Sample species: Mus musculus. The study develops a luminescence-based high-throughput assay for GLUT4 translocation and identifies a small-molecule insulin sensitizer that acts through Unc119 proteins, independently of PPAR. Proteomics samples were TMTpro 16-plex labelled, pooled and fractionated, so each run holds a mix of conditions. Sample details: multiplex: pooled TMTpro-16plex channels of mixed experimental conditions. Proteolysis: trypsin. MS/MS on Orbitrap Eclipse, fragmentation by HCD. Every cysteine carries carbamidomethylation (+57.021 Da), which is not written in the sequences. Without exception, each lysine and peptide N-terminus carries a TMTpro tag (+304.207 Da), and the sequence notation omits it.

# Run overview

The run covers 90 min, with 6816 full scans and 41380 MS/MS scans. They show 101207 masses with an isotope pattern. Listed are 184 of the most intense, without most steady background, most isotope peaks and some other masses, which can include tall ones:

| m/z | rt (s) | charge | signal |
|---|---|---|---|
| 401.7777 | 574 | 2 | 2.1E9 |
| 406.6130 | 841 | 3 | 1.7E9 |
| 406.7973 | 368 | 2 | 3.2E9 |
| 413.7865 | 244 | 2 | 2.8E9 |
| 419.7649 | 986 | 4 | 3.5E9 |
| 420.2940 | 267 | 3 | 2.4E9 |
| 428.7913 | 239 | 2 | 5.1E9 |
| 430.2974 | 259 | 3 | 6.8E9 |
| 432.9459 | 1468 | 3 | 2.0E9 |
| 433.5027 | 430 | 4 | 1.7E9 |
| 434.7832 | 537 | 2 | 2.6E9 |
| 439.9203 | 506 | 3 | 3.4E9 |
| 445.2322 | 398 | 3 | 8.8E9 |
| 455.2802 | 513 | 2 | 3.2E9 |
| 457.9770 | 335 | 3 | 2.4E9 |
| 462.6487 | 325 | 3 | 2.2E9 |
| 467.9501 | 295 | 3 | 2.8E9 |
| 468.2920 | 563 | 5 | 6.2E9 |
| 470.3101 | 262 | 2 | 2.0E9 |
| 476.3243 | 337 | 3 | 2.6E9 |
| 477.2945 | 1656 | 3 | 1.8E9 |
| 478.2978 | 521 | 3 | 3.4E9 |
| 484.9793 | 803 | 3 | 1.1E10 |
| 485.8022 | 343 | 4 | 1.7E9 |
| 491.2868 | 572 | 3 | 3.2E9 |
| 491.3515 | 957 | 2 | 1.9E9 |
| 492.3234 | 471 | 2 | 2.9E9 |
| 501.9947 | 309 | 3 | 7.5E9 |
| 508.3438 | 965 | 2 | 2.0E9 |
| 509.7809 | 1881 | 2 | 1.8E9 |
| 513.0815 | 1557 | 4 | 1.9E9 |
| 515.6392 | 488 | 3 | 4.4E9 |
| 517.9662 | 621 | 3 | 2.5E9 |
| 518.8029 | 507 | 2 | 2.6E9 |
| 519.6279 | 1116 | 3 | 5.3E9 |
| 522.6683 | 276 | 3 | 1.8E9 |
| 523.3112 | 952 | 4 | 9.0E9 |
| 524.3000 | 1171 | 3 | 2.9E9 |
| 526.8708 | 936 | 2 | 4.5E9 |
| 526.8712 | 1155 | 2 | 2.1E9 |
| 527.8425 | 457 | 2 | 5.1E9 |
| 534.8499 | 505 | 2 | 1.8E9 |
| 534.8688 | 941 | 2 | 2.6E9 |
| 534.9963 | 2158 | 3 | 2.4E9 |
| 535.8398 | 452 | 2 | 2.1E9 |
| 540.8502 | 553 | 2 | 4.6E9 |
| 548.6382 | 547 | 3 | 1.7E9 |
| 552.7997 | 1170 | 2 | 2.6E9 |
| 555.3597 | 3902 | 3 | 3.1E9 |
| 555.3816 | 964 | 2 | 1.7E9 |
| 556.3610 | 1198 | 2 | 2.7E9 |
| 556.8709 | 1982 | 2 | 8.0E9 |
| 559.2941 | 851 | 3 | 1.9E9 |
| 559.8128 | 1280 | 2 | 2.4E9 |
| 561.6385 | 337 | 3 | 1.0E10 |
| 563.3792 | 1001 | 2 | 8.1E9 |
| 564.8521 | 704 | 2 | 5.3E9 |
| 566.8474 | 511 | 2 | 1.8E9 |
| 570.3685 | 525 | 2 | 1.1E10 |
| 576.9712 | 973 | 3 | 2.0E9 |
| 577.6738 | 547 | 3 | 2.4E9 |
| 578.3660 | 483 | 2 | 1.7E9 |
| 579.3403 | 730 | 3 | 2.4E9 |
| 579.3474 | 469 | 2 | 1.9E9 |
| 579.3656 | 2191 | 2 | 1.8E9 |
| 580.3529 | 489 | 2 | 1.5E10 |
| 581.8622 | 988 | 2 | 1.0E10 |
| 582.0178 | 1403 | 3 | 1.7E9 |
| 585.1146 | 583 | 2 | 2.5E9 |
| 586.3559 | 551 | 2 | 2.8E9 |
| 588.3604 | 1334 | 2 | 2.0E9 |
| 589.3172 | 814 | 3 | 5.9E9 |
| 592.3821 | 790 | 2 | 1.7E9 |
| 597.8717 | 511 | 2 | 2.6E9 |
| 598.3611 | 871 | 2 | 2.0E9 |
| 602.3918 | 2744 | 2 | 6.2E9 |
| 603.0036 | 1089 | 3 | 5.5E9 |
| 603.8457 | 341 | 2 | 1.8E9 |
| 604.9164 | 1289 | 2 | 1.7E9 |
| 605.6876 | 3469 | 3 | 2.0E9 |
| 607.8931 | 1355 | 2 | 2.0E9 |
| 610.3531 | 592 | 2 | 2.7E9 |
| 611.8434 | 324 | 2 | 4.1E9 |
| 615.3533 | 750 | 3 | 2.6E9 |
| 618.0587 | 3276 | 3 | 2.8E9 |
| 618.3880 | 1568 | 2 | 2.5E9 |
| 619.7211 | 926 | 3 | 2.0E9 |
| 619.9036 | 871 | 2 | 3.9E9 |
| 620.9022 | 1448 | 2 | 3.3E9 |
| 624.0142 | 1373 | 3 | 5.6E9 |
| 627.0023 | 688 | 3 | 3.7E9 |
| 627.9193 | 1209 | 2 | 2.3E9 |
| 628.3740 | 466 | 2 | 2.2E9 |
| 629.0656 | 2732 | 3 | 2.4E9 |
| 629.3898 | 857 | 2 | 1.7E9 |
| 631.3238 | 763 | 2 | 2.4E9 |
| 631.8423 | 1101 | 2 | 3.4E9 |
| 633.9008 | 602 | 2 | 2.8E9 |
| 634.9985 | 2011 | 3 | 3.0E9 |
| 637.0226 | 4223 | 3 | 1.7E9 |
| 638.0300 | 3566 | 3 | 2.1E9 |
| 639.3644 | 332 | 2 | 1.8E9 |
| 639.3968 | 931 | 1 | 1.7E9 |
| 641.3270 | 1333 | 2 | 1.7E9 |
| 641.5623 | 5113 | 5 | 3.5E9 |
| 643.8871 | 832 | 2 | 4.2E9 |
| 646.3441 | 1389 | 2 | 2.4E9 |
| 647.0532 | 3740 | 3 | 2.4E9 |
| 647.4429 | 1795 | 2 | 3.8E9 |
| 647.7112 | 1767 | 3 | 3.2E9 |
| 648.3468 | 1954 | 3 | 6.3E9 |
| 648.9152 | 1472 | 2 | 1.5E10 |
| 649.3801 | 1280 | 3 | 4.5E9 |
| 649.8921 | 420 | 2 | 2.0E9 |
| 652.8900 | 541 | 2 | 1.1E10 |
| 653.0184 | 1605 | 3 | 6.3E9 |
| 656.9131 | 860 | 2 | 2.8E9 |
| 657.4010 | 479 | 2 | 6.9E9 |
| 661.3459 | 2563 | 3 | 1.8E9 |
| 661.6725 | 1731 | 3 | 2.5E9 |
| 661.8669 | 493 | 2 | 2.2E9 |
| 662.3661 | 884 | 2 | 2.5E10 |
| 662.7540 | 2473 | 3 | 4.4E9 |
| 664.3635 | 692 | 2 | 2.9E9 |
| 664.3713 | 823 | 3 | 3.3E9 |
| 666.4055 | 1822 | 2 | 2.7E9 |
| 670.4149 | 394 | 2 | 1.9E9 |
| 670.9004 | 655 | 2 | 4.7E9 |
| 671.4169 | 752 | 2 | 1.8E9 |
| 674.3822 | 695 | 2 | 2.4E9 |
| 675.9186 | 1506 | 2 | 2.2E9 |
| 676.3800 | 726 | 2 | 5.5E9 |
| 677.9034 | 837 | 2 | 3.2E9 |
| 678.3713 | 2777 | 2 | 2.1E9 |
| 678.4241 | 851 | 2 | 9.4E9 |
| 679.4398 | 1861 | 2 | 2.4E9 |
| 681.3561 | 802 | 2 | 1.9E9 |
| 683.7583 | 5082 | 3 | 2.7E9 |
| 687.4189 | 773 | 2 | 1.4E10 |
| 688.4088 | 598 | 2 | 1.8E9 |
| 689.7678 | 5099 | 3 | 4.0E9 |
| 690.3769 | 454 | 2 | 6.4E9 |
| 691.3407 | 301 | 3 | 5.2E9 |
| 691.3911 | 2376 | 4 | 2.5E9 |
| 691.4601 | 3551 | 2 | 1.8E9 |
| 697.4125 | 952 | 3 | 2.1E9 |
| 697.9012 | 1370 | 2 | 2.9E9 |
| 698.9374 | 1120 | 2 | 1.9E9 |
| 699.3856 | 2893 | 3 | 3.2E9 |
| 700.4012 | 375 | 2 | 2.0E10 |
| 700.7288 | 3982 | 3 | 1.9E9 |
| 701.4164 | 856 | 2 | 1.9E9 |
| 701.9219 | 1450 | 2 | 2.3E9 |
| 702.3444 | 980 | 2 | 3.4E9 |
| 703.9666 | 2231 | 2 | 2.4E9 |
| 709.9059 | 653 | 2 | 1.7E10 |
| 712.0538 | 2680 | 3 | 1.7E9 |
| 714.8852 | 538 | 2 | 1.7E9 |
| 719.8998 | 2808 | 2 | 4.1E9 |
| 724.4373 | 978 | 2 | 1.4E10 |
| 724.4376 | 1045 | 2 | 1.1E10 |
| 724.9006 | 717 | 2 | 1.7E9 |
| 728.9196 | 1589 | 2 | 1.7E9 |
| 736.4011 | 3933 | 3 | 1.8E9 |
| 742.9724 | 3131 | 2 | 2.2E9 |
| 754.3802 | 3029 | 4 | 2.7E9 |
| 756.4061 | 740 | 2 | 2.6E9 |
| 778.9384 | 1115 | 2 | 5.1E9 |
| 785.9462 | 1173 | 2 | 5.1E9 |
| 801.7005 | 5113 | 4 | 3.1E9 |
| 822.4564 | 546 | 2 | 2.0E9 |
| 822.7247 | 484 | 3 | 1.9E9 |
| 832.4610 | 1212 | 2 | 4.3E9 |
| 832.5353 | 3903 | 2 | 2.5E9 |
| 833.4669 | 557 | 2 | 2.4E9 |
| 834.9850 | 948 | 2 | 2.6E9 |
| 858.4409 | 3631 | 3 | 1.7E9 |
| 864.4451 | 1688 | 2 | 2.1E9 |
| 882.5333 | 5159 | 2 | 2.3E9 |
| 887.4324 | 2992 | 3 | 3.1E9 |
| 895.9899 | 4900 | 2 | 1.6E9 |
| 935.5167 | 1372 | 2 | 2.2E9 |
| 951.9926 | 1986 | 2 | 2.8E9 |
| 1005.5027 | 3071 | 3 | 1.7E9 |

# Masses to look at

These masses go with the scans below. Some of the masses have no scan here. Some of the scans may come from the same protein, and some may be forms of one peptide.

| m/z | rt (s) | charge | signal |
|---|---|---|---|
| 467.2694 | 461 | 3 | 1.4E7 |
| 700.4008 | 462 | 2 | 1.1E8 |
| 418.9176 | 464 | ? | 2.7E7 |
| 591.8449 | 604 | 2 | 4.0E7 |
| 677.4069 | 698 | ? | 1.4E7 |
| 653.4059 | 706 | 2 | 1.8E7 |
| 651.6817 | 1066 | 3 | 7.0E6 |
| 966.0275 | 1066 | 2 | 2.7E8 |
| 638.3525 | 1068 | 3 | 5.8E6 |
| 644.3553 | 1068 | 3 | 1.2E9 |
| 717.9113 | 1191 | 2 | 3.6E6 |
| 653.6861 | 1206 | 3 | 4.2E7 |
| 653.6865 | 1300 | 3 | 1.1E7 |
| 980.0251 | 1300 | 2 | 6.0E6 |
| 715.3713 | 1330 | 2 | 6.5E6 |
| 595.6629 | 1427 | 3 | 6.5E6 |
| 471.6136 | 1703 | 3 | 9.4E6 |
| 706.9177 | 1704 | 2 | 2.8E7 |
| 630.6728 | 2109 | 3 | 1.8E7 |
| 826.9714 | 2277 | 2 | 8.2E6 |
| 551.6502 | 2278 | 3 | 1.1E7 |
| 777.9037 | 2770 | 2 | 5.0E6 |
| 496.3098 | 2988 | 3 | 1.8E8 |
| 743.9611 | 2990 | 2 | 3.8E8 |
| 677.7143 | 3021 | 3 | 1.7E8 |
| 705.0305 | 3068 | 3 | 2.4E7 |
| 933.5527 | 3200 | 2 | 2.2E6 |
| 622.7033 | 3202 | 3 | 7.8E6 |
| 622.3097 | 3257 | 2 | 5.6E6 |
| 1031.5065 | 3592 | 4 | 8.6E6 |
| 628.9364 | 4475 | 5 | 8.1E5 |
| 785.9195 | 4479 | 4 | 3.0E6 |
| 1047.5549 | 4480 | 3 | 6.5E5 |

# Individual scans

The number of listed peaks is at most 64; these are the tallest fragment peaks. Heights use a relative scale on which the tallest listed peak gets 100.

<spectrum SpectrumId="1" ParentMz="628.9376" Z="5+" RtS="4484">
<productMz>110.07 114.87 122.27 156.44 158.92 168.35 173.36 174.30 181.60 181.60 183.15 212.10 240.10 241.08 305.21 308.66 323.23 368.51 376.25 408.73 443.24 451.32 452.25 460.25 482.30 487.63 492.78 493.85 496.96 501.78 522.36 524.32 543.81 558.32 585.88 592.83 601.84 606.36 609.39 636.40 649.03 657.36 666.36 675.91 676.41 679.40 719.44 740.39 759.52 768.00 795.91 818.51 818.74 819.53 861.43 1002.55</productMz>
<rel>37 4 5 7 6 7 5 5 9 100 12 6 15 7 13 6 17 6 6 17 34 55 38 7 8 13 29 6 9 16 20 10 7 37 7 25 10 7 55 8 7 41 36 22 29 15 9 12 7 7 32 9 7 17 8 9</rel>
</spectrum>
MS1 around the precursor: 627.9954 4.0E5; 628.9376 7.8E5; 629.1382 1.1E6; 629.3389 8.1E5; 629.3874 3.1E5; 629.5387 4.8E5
Annotated peaks:
mz,ion
451.32,y1
522.36,y2
609.39,y3
819.53,y5
679.40,b4
408.73,b5++
452.25,b6++
1002.55,b7
501.78,b7++
558.32,b8++
601.84,b9++
666.36,b10++
795.91,b12++
861.43,b13++
443.24,b6-H2O++
492.78,b7-H2O++
592.83,b9-H2O++
657.36,b10-H2O++
110.07,imm H
305.21,cleaved tag
Putative peptide: SSISHSVLSEMQMIEQETPLSAK (high, 99%)

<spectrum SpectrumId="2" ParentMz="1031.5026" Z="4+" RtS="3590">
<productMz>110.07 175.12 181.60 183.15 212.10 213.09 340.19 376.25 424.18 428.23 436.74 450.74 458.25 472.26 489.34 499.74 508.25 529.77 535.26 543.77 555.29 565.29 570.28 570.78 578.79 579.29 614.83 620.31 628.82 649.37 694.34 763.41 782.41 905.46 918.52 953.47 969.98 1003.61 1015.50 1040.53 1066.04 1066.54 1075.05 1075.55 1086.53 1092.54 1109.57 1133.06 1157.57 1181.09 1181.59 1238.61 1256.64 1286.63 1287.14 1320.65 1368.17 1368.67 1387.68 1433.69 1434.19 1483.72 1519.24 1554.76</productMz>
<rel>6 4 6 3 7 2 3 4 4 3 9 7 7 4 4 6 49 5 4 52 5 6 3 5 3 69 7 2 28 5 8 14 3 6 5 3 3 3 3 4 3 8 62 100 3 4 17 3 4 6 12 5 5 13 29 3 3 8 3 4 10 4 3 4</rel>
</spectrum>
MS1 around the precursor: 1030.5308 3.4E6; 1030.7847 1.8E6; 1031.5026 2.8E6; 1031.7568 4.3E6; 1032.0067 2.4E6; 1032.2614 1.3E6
Annotated peaks:
mz,ion
175.12,y1
458.25,y3
1109.57,y8
555.29,y8++
905.46,y15++
969.98,y16++
1075.05,y18++
1181.09,y20++
1238.61,y21++
1287.14,y22++
1368.67,y23++
1434.19,y24++
1483.72,y25++
1519.24,y26++
1554.76,y27++
376.25,b1
489.34,b2
649.37,b3
763.41,b4
450.74,b5++
1015.50,b6
508.25,b6++
1086.53,b7
543.77,b7++
1157.57,b8
579.29,b8++
1256.64,b9
628.82,b9++
1387.68,b10
694.34,b10++
782.41,y6-NH3
1092.54,y8-NH3
1320.65,y10-NH3
1066.04,y18-H2O++
1066.54,y18-NH3++
499.74,b6-NH3++
535.26,b7-NH3++
570.78,b8-NH3++
620.31,b9-NH3++
213.09,internal PN(deam)
340.19,internal PLE
110.07,imm H
1075.55,y18++ isotope
1181.59,y20++ isotope
Putative peptide: ALCNHDAAVMYPN(deam)PDPLETQSGVLDFYGQRPWR (high, 98%)

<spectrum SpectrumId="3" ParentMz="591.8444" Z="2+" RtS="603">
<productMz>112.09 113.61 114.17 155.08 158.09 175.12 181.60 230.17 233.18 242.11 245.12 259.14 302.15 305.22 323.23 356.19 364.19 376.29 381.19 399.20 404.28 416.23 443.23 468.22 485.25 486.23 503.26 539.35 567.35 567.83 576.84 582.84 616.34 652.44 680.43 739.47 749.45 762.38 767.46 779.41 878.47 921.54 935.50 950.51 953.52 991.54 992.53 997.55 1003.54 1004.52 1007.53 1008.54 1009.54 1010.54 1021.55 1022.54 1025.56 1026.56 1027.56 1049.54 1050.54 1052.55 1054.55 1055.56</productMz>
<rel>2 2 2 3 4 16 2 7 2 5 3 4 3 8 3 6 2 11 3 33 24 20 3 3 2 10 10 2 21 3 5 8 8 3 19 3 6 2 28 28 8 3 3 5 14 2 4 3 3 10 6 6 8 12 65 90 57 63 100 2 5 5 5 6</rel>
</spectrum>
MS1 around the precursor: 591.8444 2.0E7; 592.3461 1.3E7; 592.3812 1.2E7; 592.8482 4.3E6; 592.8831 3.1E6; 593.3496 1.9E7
Annotated peaks:
mz,ion
175.12,y1
416.23,y4
503.26,y5
616.34,y6
779.41,y7
404.28,b1
567.35,b2
680.43,b3
767.46,b4
921.54,b6
158.09,y1-NH3
245.12,y2-NH3
302.15,y3-NH3
399.20,y4-NH3
485.25,y5-H2O
486.23,y5-NH3
762.38,y7-NH3
749.45,b4-H2O
376.29,a1
539.35,a2
652.44,a3
739.47,a4
582.84,p-H2O++
242.11,internal SPG
364.19,internal YLS
112.09,imm R-NH3
305.22,cleaved tag
Putative peptide: VYLSPGSR (high, 99%)

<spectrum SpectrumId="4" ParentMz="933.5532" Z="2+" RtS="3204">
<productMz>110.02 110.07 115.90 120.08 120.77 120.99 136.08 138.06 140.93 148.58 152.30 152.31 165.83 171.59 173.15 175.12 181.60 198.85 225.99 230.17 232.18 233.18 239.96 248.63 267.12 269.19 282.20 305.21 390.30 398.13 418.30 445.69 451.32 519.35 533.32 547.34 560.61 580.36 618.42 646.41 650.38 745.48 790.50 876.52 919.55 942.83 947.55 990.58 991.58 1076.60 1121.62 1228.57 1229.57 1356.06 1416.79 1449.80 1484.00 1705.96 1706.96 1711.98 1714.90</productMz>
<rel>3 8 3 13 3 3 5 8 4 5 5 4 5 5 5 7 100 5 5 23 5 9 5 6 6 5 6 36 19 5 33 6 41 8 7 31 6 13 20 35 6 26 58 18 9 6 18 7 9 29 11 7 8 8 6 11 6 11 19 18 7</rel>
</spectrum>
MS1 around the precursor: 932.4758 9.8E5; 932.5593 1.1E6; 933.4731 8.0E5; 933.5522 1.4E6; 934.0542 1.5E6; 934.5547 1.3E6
Annotated peaks:
mz,ion
451.32,y1
580.36,y2
790.50,y4
919.55,y5
990.58,y6
1121.62,y7
418.30,b1
547.34,b2
646.41,b3
745.48,b4
876.52,b5
947.55,b6
1076.60,b7
390.30,a1
519.35,a2
618.42,a3
305.21,cleaved tag
991.58,y6 isotope
Putative peptide: IEVVMAEPLEK (high, 99%)

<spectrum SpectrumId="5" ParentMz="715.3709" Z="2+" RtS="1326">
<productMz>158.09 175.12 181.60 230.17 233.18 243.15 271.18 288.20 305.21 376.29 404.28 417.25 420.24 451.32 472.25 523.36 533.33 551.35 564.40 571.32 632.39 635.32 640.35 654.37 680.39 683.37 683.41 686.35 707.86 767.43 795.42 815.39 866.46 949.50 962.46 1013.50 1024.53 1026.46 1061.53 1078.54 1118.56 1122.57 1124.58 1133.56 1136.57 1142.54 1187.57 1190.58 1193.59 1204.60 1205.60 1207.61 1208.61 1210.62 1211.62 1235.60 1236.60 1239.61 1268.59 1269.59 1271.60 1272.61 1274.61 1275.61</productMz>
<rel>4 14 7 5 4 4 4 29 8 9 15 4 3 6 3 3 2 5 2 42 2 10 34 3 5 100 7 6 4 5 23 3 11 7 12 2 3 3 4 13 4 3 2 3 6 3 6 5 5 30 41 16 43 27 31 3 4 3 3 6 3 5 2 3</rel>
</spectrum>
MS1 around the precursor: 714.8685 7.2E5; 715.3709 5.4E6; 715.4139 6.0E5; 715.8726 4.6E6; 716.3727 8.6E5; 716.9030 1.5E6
Annotated peaks:
mz,ion
175.12,y1
288.20,y2
417.25,y3
635.32,y5
1026.46,y8
404.28,b1
551.35,b2
680.39,b3
795.42,b4
866.46,b5
1013.50,b6
1142.54,b7
158.09,y1-NH3
271.18,y2-NH3
571.32,y5-CH4SO
686.35,y6-CH4SO
815.39,y7-CH4SO
962.46,y8-CH4SO
949.50,b6-CH4SO
1078.54,b7-CH4SO
376.29,a1
523.36,a2
767.43,a4
683.37,p-CH4SO++
305.21,cleaved tag
Putative peptide: VFEDAM(ox)EIR (high, 99%)

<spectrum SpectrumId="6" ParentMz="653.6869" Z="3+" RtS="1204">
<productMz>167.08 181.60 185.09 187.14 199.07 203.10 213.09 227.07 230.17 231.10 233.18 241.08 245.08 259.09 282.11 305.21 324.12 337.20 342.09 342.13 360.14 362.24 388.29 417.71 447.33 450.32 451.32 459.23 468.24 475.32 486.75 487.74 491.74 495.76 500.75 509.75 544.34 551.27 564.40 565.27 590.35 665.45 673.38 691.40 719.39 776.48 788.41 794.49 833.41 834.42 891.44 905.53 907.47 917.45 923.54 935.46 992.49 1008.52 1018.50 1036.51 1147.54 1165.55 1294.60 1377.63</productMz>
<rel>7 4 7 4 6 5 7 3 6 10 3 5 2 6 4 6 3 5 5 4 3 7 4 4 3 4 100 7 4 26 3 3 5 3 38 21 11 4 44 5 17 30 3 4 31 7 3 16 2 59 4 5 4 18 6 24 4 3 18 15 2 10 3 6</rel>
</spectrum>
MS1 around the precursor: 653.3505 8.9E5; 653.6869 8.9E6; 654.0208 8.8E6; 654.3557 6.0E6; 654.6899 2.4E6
Annotated peaks:
mz,ion
451.32,y1
564.40,y2
665.45,y3
794.49,y4
923.54,y5
362.24,b1
475.32,b2
590.35,b3
719.39,b4
834.42,b5
935.46,b6
1036.51,b7
1165.55,b8
1294.60,b9
776.48,y4-H2O
905.53,y5-H2O
917.45,b6-H2O
1018.50,b7-H2O
1147.54,b8-H2O
1377.63,b10-H2O
447.33,a2
691.40,a4
907.47,a6
1008.52,a7
185.09,internal TT-H2O
203.10,internal TT
213.09,internal TE-H2O
227.07,internal S(fo)E-H2O
231.10,internal TE
241.08,internal EE-H2O
245.08,internal S(fo)E
259.09,internal EE
342.13,internal TEE-H2O
360.14,internal TEE
305.21,cleaved tag
Putative peptide: GLS(fo)EDTTEETLK (fairly high, 85%); else none of these (very low, 15%)

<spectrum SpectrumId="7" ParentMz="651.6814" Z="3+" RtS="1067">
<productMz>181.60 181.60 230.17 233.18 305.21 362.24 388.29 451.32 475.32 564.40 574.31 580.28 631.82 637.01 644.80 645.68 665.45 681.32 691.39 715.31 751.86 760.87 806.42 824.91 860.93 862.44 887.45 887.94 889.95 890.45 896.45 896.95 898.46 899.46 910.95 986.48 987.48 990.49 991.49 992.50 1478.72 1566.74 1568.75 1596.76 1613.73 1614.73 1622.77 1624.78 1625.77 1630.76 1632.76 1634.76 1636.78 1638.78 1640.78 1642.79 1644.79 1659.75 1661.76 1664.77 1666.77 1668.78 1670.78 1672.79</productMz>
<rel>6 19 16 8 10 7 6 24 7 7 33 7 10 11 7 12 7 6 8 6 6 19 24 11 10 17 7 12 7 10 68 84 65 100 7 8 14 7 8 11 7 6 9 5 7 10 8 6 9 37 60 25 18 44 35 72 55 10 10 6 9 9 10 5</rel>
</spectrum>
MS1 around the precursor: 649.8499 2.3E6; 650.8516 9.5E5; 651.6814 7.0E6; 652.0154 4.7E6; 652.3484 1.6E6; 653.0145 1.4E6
Annotated peaks:
mz,ion
451.32,y1
564.40,y2
665.45,y3
574.31,y7++
631.82,y8++
1478.72,y10
362.24,b1
475.32,b2
691.39,b4
806.42,b5
645.68,p-H2O+++
305.21,cleaved tag
Putative peptide: GLSEDTTEETLK plus a sodium ion in place of a proton (+21.982 Da), site not determined (low, 40%); else none of these (low, 60%)

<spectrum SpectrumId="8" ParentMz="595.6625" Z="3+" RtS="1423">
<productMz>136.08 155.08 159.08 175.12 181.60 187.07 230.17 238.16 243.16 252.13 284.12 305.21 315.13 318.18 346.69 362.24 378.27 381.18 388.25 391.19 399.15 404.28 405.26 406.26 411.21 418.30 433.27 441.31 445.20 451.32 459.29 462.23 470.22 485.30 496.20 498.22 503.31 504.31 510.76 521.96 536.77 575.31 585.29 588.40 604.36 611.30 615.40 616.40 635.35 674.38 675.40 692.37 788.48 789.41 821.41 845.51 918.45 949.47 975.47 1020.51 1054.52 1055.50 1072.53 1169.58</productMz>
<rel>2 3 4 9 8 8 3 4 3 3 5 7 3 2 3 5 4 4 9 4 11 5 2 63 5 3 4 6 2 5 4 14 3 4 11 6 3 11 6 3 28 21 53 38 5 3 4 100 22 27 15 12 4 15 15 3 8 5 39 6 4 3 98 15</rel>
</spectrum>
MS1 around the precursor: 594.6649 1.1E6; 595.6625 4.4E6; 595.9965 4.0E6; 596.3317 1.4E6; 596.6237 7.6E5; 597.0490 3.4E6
Annotated peaks:
mz,ion
175.12,y1
391.19,y3
462.23,y4
575.31,y5
674.38,y6
789.41,y7
918.45,y8
975.47,y9
1072.53,y10
536.77,y10++
1169.58,y11
585.29,y11++
406.26,b1
503.31,b2
616.40,b3
445.20,y4-NH3
1054.52,y10-H2O
1055.50,y10-NH3
485.30,b2-H2O
378.27,a1
588.40,a3
155.08,internal PG
159.08,internal AS
187.07,internal GE
252.13,internal PPG
284.12,internal PGE
381.18,internal PPGE
399.15,internal PGED
496.20,internal PPGED
498.22,internal PGEDV
611.30,internal PGEDVI
305.21,cleaved tag
Putative peptide: TPLPPGEDVIASER (high, 99%)

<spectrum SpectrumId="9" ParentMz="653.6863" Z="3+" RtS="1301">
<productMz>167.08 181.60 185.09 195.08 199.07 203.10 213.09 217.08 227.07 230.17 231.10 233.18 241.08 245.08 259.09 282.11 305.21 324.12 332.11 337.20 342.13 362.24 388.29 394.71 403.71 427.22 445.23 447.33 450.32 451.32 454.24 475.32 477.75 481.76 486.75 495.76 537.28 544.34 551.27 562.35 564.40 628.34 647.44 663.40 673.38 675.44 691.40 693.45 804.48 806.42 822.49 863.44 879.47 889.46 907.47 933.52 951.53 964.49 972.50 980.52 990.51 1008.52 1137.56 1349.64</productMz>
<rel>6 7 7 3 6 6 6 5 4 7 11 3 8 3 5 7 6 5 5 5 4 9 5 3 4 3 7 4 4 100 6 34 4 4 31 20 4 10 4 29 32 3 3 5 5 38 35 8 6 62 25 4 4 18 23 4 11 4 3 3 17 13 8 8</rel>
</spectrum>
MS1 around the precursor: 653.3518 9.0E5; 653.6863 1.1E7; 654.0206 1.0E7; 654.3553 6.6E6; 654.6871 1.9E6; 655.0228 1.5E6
Same precursor as scan 6, but 2 min later. A modification may sit on another residue here, which would move the fragments between the two sites. Recurring here: scan 6's b1, b2, y1 and y2.
Annotated peaks:
mz,ion
451.32,y1
564.40,y2
693.45,y3
822.49,y4
951.53,y5
362.24,b1
475.32,b2
562.35,b3
691.40,b4
806.42,b5
907.47,b6
1008.52,b7
1137.56,b8
675.44,y3-H2O
804.48,y4-H2O
933.52,y5-H2O
544.34,b3-H2O
673.38,b4-H2O
889.46,b6-H2O
990.51,b7-H2O
447.33,a2
663.40,a4
879.47,a6
980.52,a7
185.09,internal TT-H2O
199.07,internal SE-H2O
203.10,internal TT
213.09,internal TE-H2O
217.08,internal SE
227.07,internal ED-H2O
231.10,internal TE
241.08,internal EE-H2O
245.08,internal ED
259.09,internal EE
332.11,internal SED
305.21,cleaved tag
Putative peptide: GLSEDTTEET(fo)LK (fairly high, 90%)

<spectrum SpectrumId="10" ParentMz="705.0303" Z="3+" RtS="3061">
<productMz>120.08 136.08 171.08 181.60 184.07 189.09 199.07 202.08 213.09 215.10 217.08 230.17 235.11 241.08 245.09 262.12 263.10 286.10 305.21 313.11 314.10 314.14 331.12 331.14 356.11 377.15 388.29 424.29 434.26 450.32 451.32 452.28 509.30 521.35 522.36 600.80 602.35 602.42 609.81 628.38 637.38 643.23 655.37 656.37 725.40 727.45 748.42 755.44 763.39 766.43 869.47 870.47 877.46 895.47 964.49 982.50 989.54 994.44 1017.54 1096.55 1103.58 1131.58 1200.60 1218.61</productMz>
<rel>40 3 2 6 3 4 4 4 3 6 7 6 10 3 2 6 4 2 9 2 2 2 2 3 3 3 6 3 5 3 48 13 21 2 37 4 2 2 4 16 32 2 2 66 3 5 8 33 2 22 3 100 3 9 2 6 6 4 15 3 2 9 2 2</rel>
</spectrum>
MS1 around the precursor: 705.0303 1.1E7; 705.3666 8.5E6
Annotated peaks:
mz,ion
451.32,y1
522.36,y2
637.38,y3
766.43,y4
895.47,y5
982.50,y6
1096.55,y7
452.28,b1
509.30,b2
656.37,b3
755.44,b4
870.47,b5
1017.54,b6
1131.58,b7
1218.61,b8
748.42,y4-H2O
877.46,y5-H2O
964.49,y6-H2O
1200.60,b8-H2O
424.29,a1
628.38,a3
727.45,a4
989.54,a6
1103.58,a7
184.07,internal NS-H2O
189.09,internal SE-CO
199.07,internal SE-H2O
202.08,internal NS
215.10,internal VD
217.08,internal SE
235.11,internal DF-CO
262.12,internal FN
263.10,internal DF
313.11,internal NSE-H2O
331.12,internal NSE
377.15,internal DFN
120.08,imm F
305.21,cleaved tag
Putative peptide: FGFVDFNSEEDAK (high, 99%)

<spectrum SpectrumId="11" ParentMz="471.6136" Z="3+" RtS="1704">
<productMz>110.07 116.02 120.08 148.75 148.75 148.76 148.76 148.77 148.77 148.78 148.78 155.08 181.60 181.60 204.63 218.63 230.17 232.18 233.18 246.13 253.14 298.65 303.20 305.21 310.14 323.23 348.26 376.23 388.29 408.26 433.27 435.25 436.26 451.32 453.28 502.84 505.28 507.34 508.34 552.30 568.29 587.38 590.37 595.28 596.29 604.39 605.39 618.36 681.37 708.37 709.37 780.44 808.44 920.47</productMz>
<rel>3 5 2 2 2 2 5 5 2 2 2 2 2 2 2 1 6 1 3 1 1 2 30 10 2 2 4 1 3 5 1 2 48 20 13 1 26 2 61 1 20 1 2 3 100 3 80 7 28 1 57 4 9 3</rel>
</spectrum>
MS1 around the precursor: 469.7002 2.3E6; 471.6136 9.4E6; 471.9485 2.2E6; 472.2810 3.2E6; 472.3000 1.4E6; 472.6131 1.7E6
Annotated peaks:
mz,ion
451.32,y1
508.34,y2
605.39,y3
303.20,y3++
436.26,b1
596.29,b2
709.37,b3
808.44,b4
587.38,y3-H2O
408.26,a1
568.29,a2
681.37,a3
780.44,a4
155.08,internal PG
305.21,cleaved tag
Putative peptide: MCLVPGK (high, 98%)

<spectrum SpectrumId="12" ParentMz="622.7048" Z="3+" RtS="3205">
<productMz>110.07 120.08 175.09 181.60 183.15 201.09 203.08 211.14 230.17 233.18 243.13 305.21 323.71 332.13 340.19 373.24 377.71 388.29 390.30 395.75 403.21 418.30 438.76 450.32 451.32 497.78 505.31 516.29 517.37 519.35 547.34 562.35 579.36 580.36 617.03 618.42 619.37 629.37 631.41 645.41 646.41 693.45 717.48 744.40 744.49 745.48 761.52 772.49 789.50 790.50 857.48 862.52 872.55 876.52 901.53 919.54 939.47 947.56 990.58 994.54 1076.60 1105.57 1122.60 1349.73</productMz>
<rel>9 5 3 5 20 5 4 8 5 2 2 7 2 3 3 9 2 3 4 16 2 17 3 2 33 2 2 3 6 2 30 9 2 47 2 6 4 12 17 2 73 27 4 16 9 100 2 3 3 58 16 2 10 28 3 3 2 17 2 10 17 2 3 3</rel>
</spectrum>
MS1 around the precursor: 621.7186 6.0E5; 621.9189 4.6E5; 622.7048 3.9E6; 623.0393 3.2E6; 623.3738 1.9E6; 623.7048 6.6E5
Same neutral mass as scan 4, at another charge and at about the same time. Recurring here: that scan's b5, b6, b7, y1, y2, y4, y5 and y6.
Annotated peaks:
mz,ion
451.32,y1
580.36,y2
693.45,y3
790.50,y4
395.75,y4++
919.54,y5
990.58,y6
418.30,b1
547.34,b2
646.41,b3
745.48,b4
876.52,b5
947.56,b6
1076.60,b7
562.35,y2-H2O
772.49,y4-H2O
901.53,y5-H2O
390.30,a1
519.35,a2
618.42,a3
717.48,a4
617.03,p-NH3+++
175.09,internal MA-CO
183.15,internal PL-CO
201.09,internal AE
203.08,internal MA
211.14,internal PL
243.13,internal LE
332.13,internal MAE
340.19,internal EPL
305.21,cleaved tag
Putative peptide: IEVVMAEPLEK (high, 99%)

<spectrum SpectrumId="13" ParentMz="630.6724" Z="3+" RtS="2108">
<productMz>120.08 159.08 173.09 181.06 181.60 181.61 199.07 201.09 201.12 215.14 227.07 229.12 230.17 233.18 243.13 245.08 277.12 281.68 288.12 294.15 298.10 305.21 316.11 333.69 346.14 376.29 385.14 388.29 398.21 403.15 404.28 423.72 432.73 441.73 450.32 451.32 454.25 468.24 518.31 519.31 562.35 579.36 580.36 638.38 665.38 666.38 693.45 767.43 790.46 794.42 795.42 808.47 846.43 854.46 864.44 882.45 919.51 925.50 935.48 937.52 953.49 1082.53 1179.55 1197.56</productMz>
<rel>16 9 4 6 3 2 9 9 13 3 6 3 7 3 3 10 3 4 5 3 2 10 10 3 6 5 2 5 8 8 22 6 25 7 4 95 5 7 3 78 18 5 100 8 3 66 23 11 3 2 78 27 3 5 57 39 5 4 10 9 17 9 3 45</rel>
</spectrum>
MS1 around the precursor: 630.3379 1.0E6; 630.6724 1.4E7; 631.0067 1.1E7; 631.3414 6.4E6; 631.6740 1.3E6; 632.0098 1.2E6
Annotated peaks:
mz,ion
451.32,y1
580.36,y2
693.45,y3
808.47,y4
937.52,y5
404.28,b1
519.31,b2
666.38,b3
795.42,b4
882.45,b5
953.49,b6
1082.53,b7
1197.56,b8
562.35,y2-H2O
281.68,y2-H2O++
790.46,y4-H2O
919.51,y5-H2O
864.44,b5-H2O
935.48,b6-H2O
1179.55,b8-H2O
376.29,a1
638.38,a3
767.43,a4
854.46,a5
925.50,a6
159.08,internal SA
173.09,internal AE-CO
201.09,internal AE
201.12,internal DL-CO
215.14,internal LE-CO
227.07,internal ED-H2O
229.12,internal DL
243.13,internal LE
245.08,internal ED
277.12,internal FE
288.12,internal ESA
298.10,internal AED-H2O
316.11,internal AED
403.15,internal SAED
120.08,imm F
305.21,cleaved tag
Putative peptide: VDFESAEDLEK (high, 99%)

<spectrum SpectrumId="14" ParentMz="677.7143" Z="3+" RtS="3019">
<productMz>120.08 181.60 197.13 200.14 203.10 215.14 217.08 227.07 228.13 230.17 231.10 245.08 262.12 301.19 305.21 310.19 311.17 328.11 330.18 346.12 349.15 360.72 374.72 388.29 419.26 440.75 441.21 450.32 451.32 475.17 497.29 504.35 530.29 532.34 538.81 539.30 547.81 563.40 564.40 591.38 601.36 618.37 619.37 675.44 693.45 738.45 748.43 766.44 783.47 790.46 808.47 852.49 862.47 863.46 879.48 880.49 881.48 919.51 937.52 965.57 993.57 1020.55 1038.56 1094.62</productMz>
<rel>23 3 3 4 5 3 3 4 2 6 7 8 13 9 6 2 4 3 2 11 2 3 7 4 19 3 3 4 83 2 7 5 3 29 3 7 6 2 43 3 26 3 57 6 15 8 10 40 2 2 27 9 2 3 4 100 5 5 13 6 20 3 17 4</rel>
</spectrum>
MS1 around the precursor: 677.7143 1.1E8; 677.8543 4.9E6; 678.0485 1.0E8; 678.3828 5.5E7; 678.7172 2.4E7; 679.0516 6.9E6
Annotated peaks:
mz,ion
451.32,y1
564.40,y2
693.45,y3
808.47,y4
937.52,y5
1038.56,y6
419.26,b1
532.34,b2
619.37,b3
766.44,b4
880.49,b5
993.57,b6
1094.62,b7
675.44,y3-H2O
790.46,y4-H2O
919.51,y5-H2O
1020.55,y6-H2O
601.36,b3-H2O
748.43,b4-H2O
862.47,b5-H2O
863.46,b5-NH3
504.35,a2
591.38,a3
738.45,a4
852.49,a5
965.57,a6
197.13,internal IT-H2O
200.14,internal NI-CO
203.10,internal TE-CO
215.14,internal IT
217.08,internal ED-CO
227.07,internal ED-H2O
228.13,internal NI
231.10,internal TE
245.08,internal ED
262.12,internal FN
328.11,internal TED-H2O
346.12,internal TED
349.15,internal SFN
475.17,internal TEDE
120.08,imm F
305.21,cleaved tag
Putative peptide: NLSFNITEDELK (high, 99%)

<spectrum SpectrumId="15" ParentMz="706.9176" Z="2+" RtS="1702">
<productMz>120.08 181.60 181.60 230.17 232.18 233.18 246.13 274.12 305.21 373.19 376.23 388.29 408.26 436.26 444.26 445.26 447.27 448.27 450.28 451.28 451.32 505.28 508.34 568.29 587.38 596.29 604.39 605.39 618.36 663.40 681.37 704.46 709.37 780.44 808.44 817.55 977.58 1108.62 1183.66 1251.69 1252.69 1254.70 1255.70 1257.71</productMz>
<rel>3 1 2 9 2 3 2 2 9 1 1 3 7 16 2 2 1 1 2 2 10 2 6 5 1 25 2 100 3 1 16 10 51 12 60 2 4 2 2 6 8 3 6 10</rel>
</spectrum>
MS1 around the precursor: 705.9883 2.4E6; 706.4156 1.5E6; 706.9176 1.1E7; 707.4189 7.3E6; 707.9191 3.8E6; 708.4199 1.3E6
Same neutral mass as scan 11, at another charge and at about the same time. Recurring here: that scan's b1, b2, b3, b4, y1, y2 and y3.
Annotated peaks:
mz,ion
451.32,y1
508.34,y2
605.39,y3
704.46,y4
817.55,y5
977.58,y6
436.26,b1
596.29,b2
709.37,b3
808.44,b4
587.38,y3-H2O
408.26,a1
568.29,a2
681.37,a3
780.44,a4
246.13,internal CL-CO
274.12,internal CL
373.19,internal CLV
305.21,cleaved tag
Putative peptide: MCLVPGK (high, 99%)

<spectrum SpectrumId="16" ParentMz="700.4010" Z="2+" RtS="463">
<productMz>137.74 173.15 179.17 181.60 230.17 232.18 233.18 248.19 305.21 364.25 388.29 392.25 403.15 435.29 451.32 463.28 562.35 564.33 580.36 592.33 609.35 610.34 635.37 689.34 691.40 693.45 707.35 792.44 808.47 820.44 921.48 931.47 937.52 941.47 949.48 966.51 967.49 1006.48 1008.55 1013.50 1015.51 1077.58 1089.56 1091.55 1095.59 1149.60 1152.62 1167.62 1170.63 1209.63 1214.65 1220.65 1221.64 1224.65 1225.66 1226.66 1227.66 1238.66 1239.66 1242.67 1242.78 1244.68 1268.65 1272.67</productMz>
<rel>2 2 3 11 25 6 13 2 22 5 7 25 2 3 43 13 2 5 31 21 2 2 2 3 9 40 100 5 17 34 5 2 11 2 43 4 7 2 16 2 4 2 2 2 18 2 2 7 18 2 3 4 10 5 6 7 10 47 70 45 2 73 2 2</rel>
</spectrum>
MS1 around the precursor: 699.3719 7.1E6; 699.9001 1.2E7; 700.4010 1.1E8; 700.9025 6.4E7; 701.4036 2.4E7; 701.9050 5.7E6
Against scan 13, the neutral mass is about 490.21 Da lighter. Recurring here: scan 13's y1, y2, y3, y4 and y5. Shifted by that mass: scan 13's b5 to 392.25 (b1 here), b6 to 463.28 (b2 here), b7 to 592.33 (b3 here), b8 to 707.35 (b4 here).
Annotated peaks:
mz,ion
451.32,y1
580.36,y2
693.45,y3
808.47,y4
937.52,y5
1008.55,y6
392.25,b1
463.28,b2
592.33,b3
707.35,b4
820.44,b5
949.48,b6
562.35,y2-H2O
689.34,b4-H2O
931.47,b6-H2O
364.25,a1
435.29,a2
564.33,a3
792.44,a5
921.48,a6
691.40,p-H2O++
305.21,cleaved tag
Putative peptide: SAEDLEK (high, 98%)

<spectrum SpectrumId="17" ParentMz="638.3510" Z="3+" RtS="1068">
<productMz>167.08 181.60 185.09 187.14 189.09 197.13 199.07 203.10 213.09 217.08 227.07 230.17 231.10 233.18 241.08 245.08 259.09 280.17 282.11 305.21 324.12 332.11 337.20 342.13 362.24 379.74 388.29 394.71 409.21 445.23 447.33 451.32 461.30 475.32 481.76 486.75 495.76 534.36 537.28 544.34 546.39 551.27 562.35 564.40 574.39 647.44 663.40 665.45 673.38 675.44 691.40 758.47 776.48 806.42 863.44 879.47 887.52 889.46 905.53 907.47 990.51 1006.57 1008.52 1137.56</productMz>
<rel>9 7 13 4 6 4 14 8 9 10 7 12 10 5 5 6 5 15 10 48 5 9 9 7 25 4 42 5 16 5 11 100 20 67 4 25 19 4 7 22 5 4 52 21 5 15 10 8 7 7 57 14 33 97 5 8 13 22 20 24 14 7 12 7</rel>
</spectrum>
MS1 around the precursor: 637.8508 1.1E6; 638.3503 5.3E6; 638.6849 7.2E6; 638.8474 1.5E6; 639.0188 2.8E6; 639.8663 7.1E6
Annotated peaks: none made
Putative peptide: no confident match

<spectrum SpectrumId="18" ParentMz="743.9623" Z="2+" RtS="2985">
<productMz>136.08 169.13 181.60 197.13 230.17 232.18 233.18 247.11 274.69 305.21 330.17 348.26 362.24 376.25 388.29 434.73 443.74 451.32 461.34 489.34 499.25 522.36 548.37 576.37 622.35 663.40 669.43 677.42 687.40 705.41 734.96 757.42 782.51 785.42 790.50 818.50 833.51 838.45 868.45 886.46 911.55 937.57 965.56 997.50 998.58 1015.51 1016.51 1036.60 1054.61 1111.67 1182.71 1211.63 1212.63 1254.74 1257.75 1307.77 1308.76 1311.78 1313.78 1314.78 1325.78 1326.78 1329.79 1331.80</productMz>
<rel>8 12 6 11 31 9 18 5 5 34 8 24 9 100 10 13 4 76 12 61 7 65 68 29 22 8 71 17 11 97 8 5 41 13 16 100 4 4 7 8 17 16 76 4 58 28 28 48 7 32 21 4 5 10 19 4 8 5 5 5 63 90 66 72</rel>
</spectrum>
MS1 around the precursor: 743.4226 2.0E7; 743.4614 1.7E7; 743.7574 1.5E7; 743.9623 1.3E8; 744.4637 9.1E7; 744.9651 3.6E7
Annotated peaks:
mz,ion
451.32,y1
522.36,y2
669.43,y3
782.51,y4
911.55,y5
998.58,y6
1111.67,y7
376.25,b1
489.34,b2
576.37,b3
705.41,b4
818.50,b5
965.56,b6
1036.60,b7
687.40,b4-H2O
348.26,a1
461.34,a2
548.37,a3
677.42,a4
790.50,a5
937.57,a6
734.96,p-H2O++
330.17,internal ISE
305.21,cleaved tag
Putative peptide: AISELFAK (high, 99%)

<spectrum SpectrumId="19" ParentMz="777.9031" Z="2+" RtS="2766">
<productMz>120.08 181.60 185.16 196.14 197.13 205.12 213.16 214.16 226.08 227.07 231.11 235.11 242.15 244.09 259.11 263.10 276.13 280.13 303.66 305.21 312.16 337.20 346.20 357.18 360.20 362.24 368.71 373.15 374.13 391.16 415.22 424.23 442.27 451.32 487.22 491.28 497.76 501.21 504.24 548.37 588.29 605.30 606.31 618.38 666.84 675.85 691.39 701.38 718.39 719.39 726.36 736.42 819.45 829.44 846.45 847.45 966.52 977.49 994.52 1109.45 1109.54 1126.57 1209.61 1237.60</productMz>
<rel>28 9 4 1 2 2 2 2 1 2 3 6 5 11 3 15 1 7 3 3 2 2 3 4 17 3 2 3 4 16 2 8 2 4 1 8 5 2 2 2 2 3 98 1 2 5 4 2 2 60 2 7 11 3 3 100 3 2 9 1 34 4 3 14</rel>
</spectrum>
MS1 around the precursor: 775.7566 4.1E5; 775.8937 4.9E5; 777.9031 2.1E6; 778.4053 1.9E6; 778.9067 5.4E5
Annotated peaks:
mz,ion
205.12,y2
362.24,b1
491.28,b2
606.31,b3
719.39,b4
847.45,b5
994.52,b6
1109.54,b7
1237.60,b8
588.29,b3-H2O
701.38,b4-H2O
829.44,b5-H2O
977.49,b6-NH3
691.39,a4
819.45,a5
966.52,a6
1209.61,a8
185.16,internal LV-CO
213.16,internal LV
214.16,internal LQ-CO
235.11,internal FD-CO
242.15,internal LQ
244.09,internal DQ
263.10,internal FD
276.13,internal QF
357.18,internal DLQ
391.16,internal QFD
504.24,internal DLQF
120.08,imm F
305.21,cleaved tag
Putative peptide: GEDLQFDQLVS (high, 99%)

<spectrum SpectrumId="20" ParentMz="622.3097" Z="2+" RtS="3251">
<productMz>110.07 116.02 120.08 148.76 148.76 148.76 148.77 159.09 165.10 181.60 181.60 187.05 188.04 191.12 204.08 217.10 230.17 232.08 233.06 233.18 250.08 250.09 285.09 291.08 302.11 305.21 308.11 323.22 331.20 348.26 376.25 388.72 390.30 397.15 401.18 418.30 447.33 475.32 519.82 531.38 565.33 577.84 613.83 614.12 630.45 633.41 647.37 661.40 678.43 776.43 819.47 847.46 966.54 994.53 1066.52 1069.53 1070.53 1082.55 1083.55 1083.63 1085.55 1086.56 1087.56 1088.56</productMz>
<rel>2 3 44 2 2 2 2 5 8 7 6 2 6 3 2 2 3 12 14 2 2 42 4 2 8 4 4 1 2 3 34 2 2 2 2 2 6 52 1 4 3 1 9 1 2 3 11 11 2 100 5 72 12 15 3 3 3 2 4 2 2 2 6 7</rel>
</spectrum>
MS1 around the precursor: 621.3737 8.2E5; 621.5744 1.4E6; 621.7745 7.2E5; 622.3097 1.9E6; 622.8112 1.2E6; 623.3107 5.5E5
Annotated peaks:
mz,ion
250.09,y2
397.15,y3
376.25,b1
475.32,b2
661.40,b3
776.43,b4
847.46,b5
994.53,b6
232.08,y2-H2O
348.26,a1
447.33,a2
633.41,a3
819.47,a5
966.54,a6
302.11,internal WD
308.11,internal FC
401.18,internal VWD
120.08,imm F
159.09,imm W
305.21,cleaved tag
Putative peptide: AVWDAFCA (high, 99%)

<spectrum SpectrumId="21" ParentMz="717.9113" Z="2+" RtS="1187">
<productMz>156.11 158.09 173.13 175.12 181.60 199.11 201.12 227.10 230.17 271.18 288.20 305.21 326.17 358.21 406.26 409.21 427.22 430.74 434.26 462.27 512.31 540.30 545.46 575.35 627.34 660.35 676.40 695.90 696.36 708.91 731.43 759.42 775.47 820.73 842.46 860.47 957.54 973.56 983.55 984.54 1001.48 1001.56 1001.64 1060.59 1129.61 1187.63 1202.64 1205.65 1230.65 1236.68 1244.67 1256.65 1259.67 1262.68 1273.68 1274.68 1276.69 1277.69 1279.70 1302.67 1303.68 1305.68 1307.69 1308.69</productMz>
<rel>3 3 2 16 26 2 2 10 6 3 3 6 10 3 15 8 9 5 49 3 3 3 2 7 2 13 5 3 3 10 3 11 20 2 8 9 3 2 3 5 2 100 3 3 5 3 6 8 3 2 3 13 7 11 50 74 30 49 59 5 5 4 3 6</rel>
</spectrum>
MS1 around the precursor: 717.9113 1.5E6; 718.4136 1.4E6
Annotated peaks:
mz,ion
175.12,y1
288.20,y2
462.27,y4
575.35,y5
676.40,y6
775.47,y7
1001.56,y9
434.26,b1
660.35,b3
759.42,b4
860.47,b5
973.56,b6
1060.59,b7
158.09,y1-NH3
271.18,y2-NH3
358.21,y3-NH3
983.55,y9-H2O
984.54,y9-NH3
842.46,b5-H2O
1129.61,b8-H2O
406.26,a1
731.43,a4
708.91,p-H2O++
326.17,internal PEV
427.22,internal PEVT
540.30,internal PEVTI
627.34,internal PEVTIS
305.21,cleaved tag
Putative peptide: EPEVTISSIR (high, 99%)

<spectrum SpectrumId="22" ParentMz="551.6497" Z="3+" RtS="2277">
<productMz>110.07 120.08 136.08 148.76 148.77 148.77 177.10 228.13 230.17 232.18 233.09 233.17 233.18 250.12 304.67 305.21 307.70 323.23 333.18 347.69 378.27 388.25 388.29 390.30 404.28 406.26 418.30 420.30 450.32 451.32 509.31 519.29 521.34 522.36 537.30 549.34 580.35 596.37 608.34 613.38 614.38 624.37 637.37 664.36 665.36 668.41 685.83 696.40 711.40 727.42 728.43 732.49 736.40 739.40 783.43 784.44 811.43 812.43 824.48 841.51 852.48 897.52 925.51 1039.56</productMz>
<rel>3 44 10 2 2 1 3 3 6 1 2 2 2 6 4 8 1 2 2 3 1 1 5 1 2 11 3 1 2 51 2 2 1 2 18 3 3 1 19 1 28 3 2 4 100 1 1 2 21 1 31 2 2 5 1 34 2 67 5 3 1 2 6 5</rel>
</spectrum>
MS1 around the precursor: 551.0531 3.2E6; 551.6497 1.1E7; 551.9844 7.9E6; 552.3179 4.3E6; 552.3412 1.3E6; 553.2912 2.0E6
Annotated peaks:
mz,ion
451.32,y1
614.38,y2
307.70,y2++
728.43,y3
841.51,y4
406.26,b1
537.30,b2
608.34,b3
665.36,b4
812.43,b5
925.51,b6
1039.56,b7
596.37,y2-H2O
711.40,y3-NH3
824.48,y4-NH3
519.29,b2-H2O
378.27,a1
509.31,a2
580.35,a3
637.37,a4
784.44,a5
897.52,a6
228.13,internal IN
120.08,imm F
136.08,imm Y
305.21,cleaved tag
Putative peptide: TMAGFINYK (high, 99%)

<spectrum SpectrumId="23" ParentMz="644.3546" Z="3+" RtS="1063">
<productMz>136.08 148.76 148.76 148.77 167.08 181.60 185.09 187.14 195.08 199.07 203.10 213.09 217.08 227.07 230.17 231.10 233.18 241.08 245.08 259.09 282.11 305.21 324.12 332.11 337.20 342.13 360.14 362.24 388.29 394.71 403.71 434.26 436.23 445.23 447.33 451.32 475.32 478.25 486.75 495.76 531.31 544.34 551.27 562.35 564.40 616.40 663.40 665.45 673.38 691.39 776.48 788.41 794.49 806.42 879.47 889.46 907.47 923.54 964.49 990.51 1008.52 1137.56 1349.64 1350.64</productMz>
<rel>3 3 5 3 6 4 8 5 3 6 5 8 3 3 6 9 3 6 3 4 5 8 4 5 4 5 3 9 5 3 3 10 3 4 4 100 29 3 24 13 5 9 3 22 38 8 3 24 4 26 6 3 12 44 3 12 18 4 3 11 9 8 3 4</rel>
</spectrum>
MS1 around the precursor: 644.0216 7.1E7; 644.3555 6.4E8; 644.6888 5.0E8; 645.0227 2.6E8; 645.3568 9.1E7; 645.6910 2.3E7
Compared with scan 9, this peptide measures about 28.00 Da lighter. Recurring here: that scan's b3, b4, b5, b6, b7, b8, y1 and y2. Shifted by that mass: that scan's y3 to 665.45, y4 to 794.49, y5 to 923.54.
Annotated peaks:
mz,ion
451.32,y1
564.40,y2
665.45,y3
794.49,y4
923.54,y5
362.24,b1
475.32,b2
562.35,b3
691.39,b4
806.42,b5
907.47,b6
1008.52,b7
1137.56,b8
776.48,y4-H2O
544.34,b3-H2O
673.38,b4-H2O
788.41,b5-H2O
889.46,b6-H2O
990.51,b7-H2O
1349.64,b10-H2O
447.33,a2
663.40,a4
879.47,a6
185.09,internal TT-H2O
199.07,internal SE-H2O
203.10,internal TT
213.09,internal TE-H2O
217.08,internal SE
227.07,internal ED-H2O
231.10,internal TE
241.08,internal EE-H2O
245.08,internal ED
259.09,internal EE
332.11,internal SED
342.13,internal TEE-H2O
360.14,internal TEE
305.21,cleaved tag
1350.64,b10-H2O isotope
Putative peptide: GLSEDTTEETLK (high, 99%)

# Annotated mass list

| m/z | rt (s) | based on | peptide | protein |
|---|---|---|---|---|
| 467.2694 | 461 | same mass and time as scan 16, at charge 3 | SAEDLEK | Ncl (or a close relative) |
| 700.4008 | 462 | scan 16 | SAEDLEK | Ncl (or a close relative) |
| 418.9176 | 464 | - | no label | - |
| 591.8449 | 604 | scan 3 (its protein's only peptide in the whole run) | VYLSPGSR | Cdkn1a (rests on one peptide) |
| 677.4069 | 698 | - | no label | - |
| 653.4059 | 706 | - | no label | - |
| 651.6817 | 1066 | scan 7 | GLSEDTTEETLK with a sodium ion in place of a proton (+21.982 Da) (unlocalised) (only a guess) | Ncl, if the peptide is right |
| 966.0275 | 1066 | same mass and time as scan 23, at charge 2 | GLSEDTTEETLK | Ncl |
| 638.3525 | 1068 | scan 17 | no label | - |
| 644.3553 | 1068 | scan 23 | GLSEDTTEETLK | Ncl |
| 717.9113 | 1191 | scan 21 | EPEVTISSIR | Arfgap2 |
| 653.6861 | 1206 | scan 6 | GLS(fo)EDTTEETLK | Ncl |
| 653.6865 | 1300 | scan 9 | GLSEDTTEET(fo)LK | Ncl |
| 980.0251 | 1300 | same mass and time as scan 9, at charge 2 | GLSEDTTEET(fo)LK | Ncl |
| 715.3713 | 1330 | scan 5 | VFEDAM(ox)EIR | Ncl |
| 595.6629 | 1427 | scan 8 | TPLPPGEDVIASER | Trappc11 |
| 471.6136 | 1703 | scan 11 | MCLVPGK | Trappc11 |
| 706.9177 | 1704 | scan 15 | MCLVPGK | Trappc11 |
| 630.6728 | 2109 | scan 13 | VDFESAEDLEK | Ncl |
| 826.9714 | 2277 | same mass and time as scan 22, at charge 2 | TMAGFINYK | Trappc11 |
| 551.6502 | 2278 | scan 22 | TMAGFINYK | Trappc11 |
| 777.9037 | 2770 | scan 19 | GEDLQFDQLVS | Fryl |
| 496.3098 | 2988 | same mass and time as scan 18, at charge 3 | AISELFAK | Ncl |
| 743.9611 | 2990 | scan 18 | AISELFAK | Ncl |
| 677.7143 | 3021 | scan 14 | NLSFNITEDELK | Ncl |
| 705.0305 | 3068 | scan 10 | FGFVDFNSEEDAK | Ncl |
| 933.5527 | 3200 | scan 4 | IEVVMAEPLEK | Fryl |
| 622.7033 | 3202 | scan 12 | IEVVMAEPLEK | Fryl |
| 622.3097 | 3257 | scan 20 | AVWDAFCA | Trappc11 |
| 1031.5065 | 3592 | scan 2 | ALCNHDAAVMYPN(deam)PDPLETQSGVLDFYGQRPWR | Trappc11 |
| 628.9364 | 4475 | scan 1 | SSISHSVLSEMQMIEQETPLSAK | Arfgap2 |
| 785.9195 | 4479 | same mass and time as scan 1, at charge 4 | SSISHSVLSEMQMIEQETPLSAK | Arfgap2 |
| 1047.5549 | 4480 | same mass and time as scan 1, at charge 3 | SSISHSVLSEMQMIEQETPLSAK | Arfgap2 |

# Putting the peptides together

- Scans 1 and 21: 2 peptides of ADP-ribosylation factor GTPase-activating protein 2 (Arfgap2, Q99K28). These scans cover residues 313-335 and 387-396 of its 520 residues.
- Scans 2, 8, 11, 15, 20 and 22: 5 peptides of Trafficking protein particle complex subunit 11 (Trappc11, B2RXC1). These scans cover residues 35-42, 144-157, 269-277, 366-398 and 657-663 of its 1133 residues.
- Scans 4, 12 and 19: 2 peptides of FRY like transcription coactivator (Fryl, F8VQ05). These scans cover residues 32-42 and 51-61 of its 3007 residues.
- Scans 5, 6, 9, 10, 13, 14, 16, 18 and 23: 7 peptides of Nucleolin (Ncl, P09405). These scans cover residues 328-335, 354-364, 401-412, 414-422, 575-586 and 609-621 of its 707 residues. 1 of the peptides could also come from a close relative. Scan 7 may belong here too.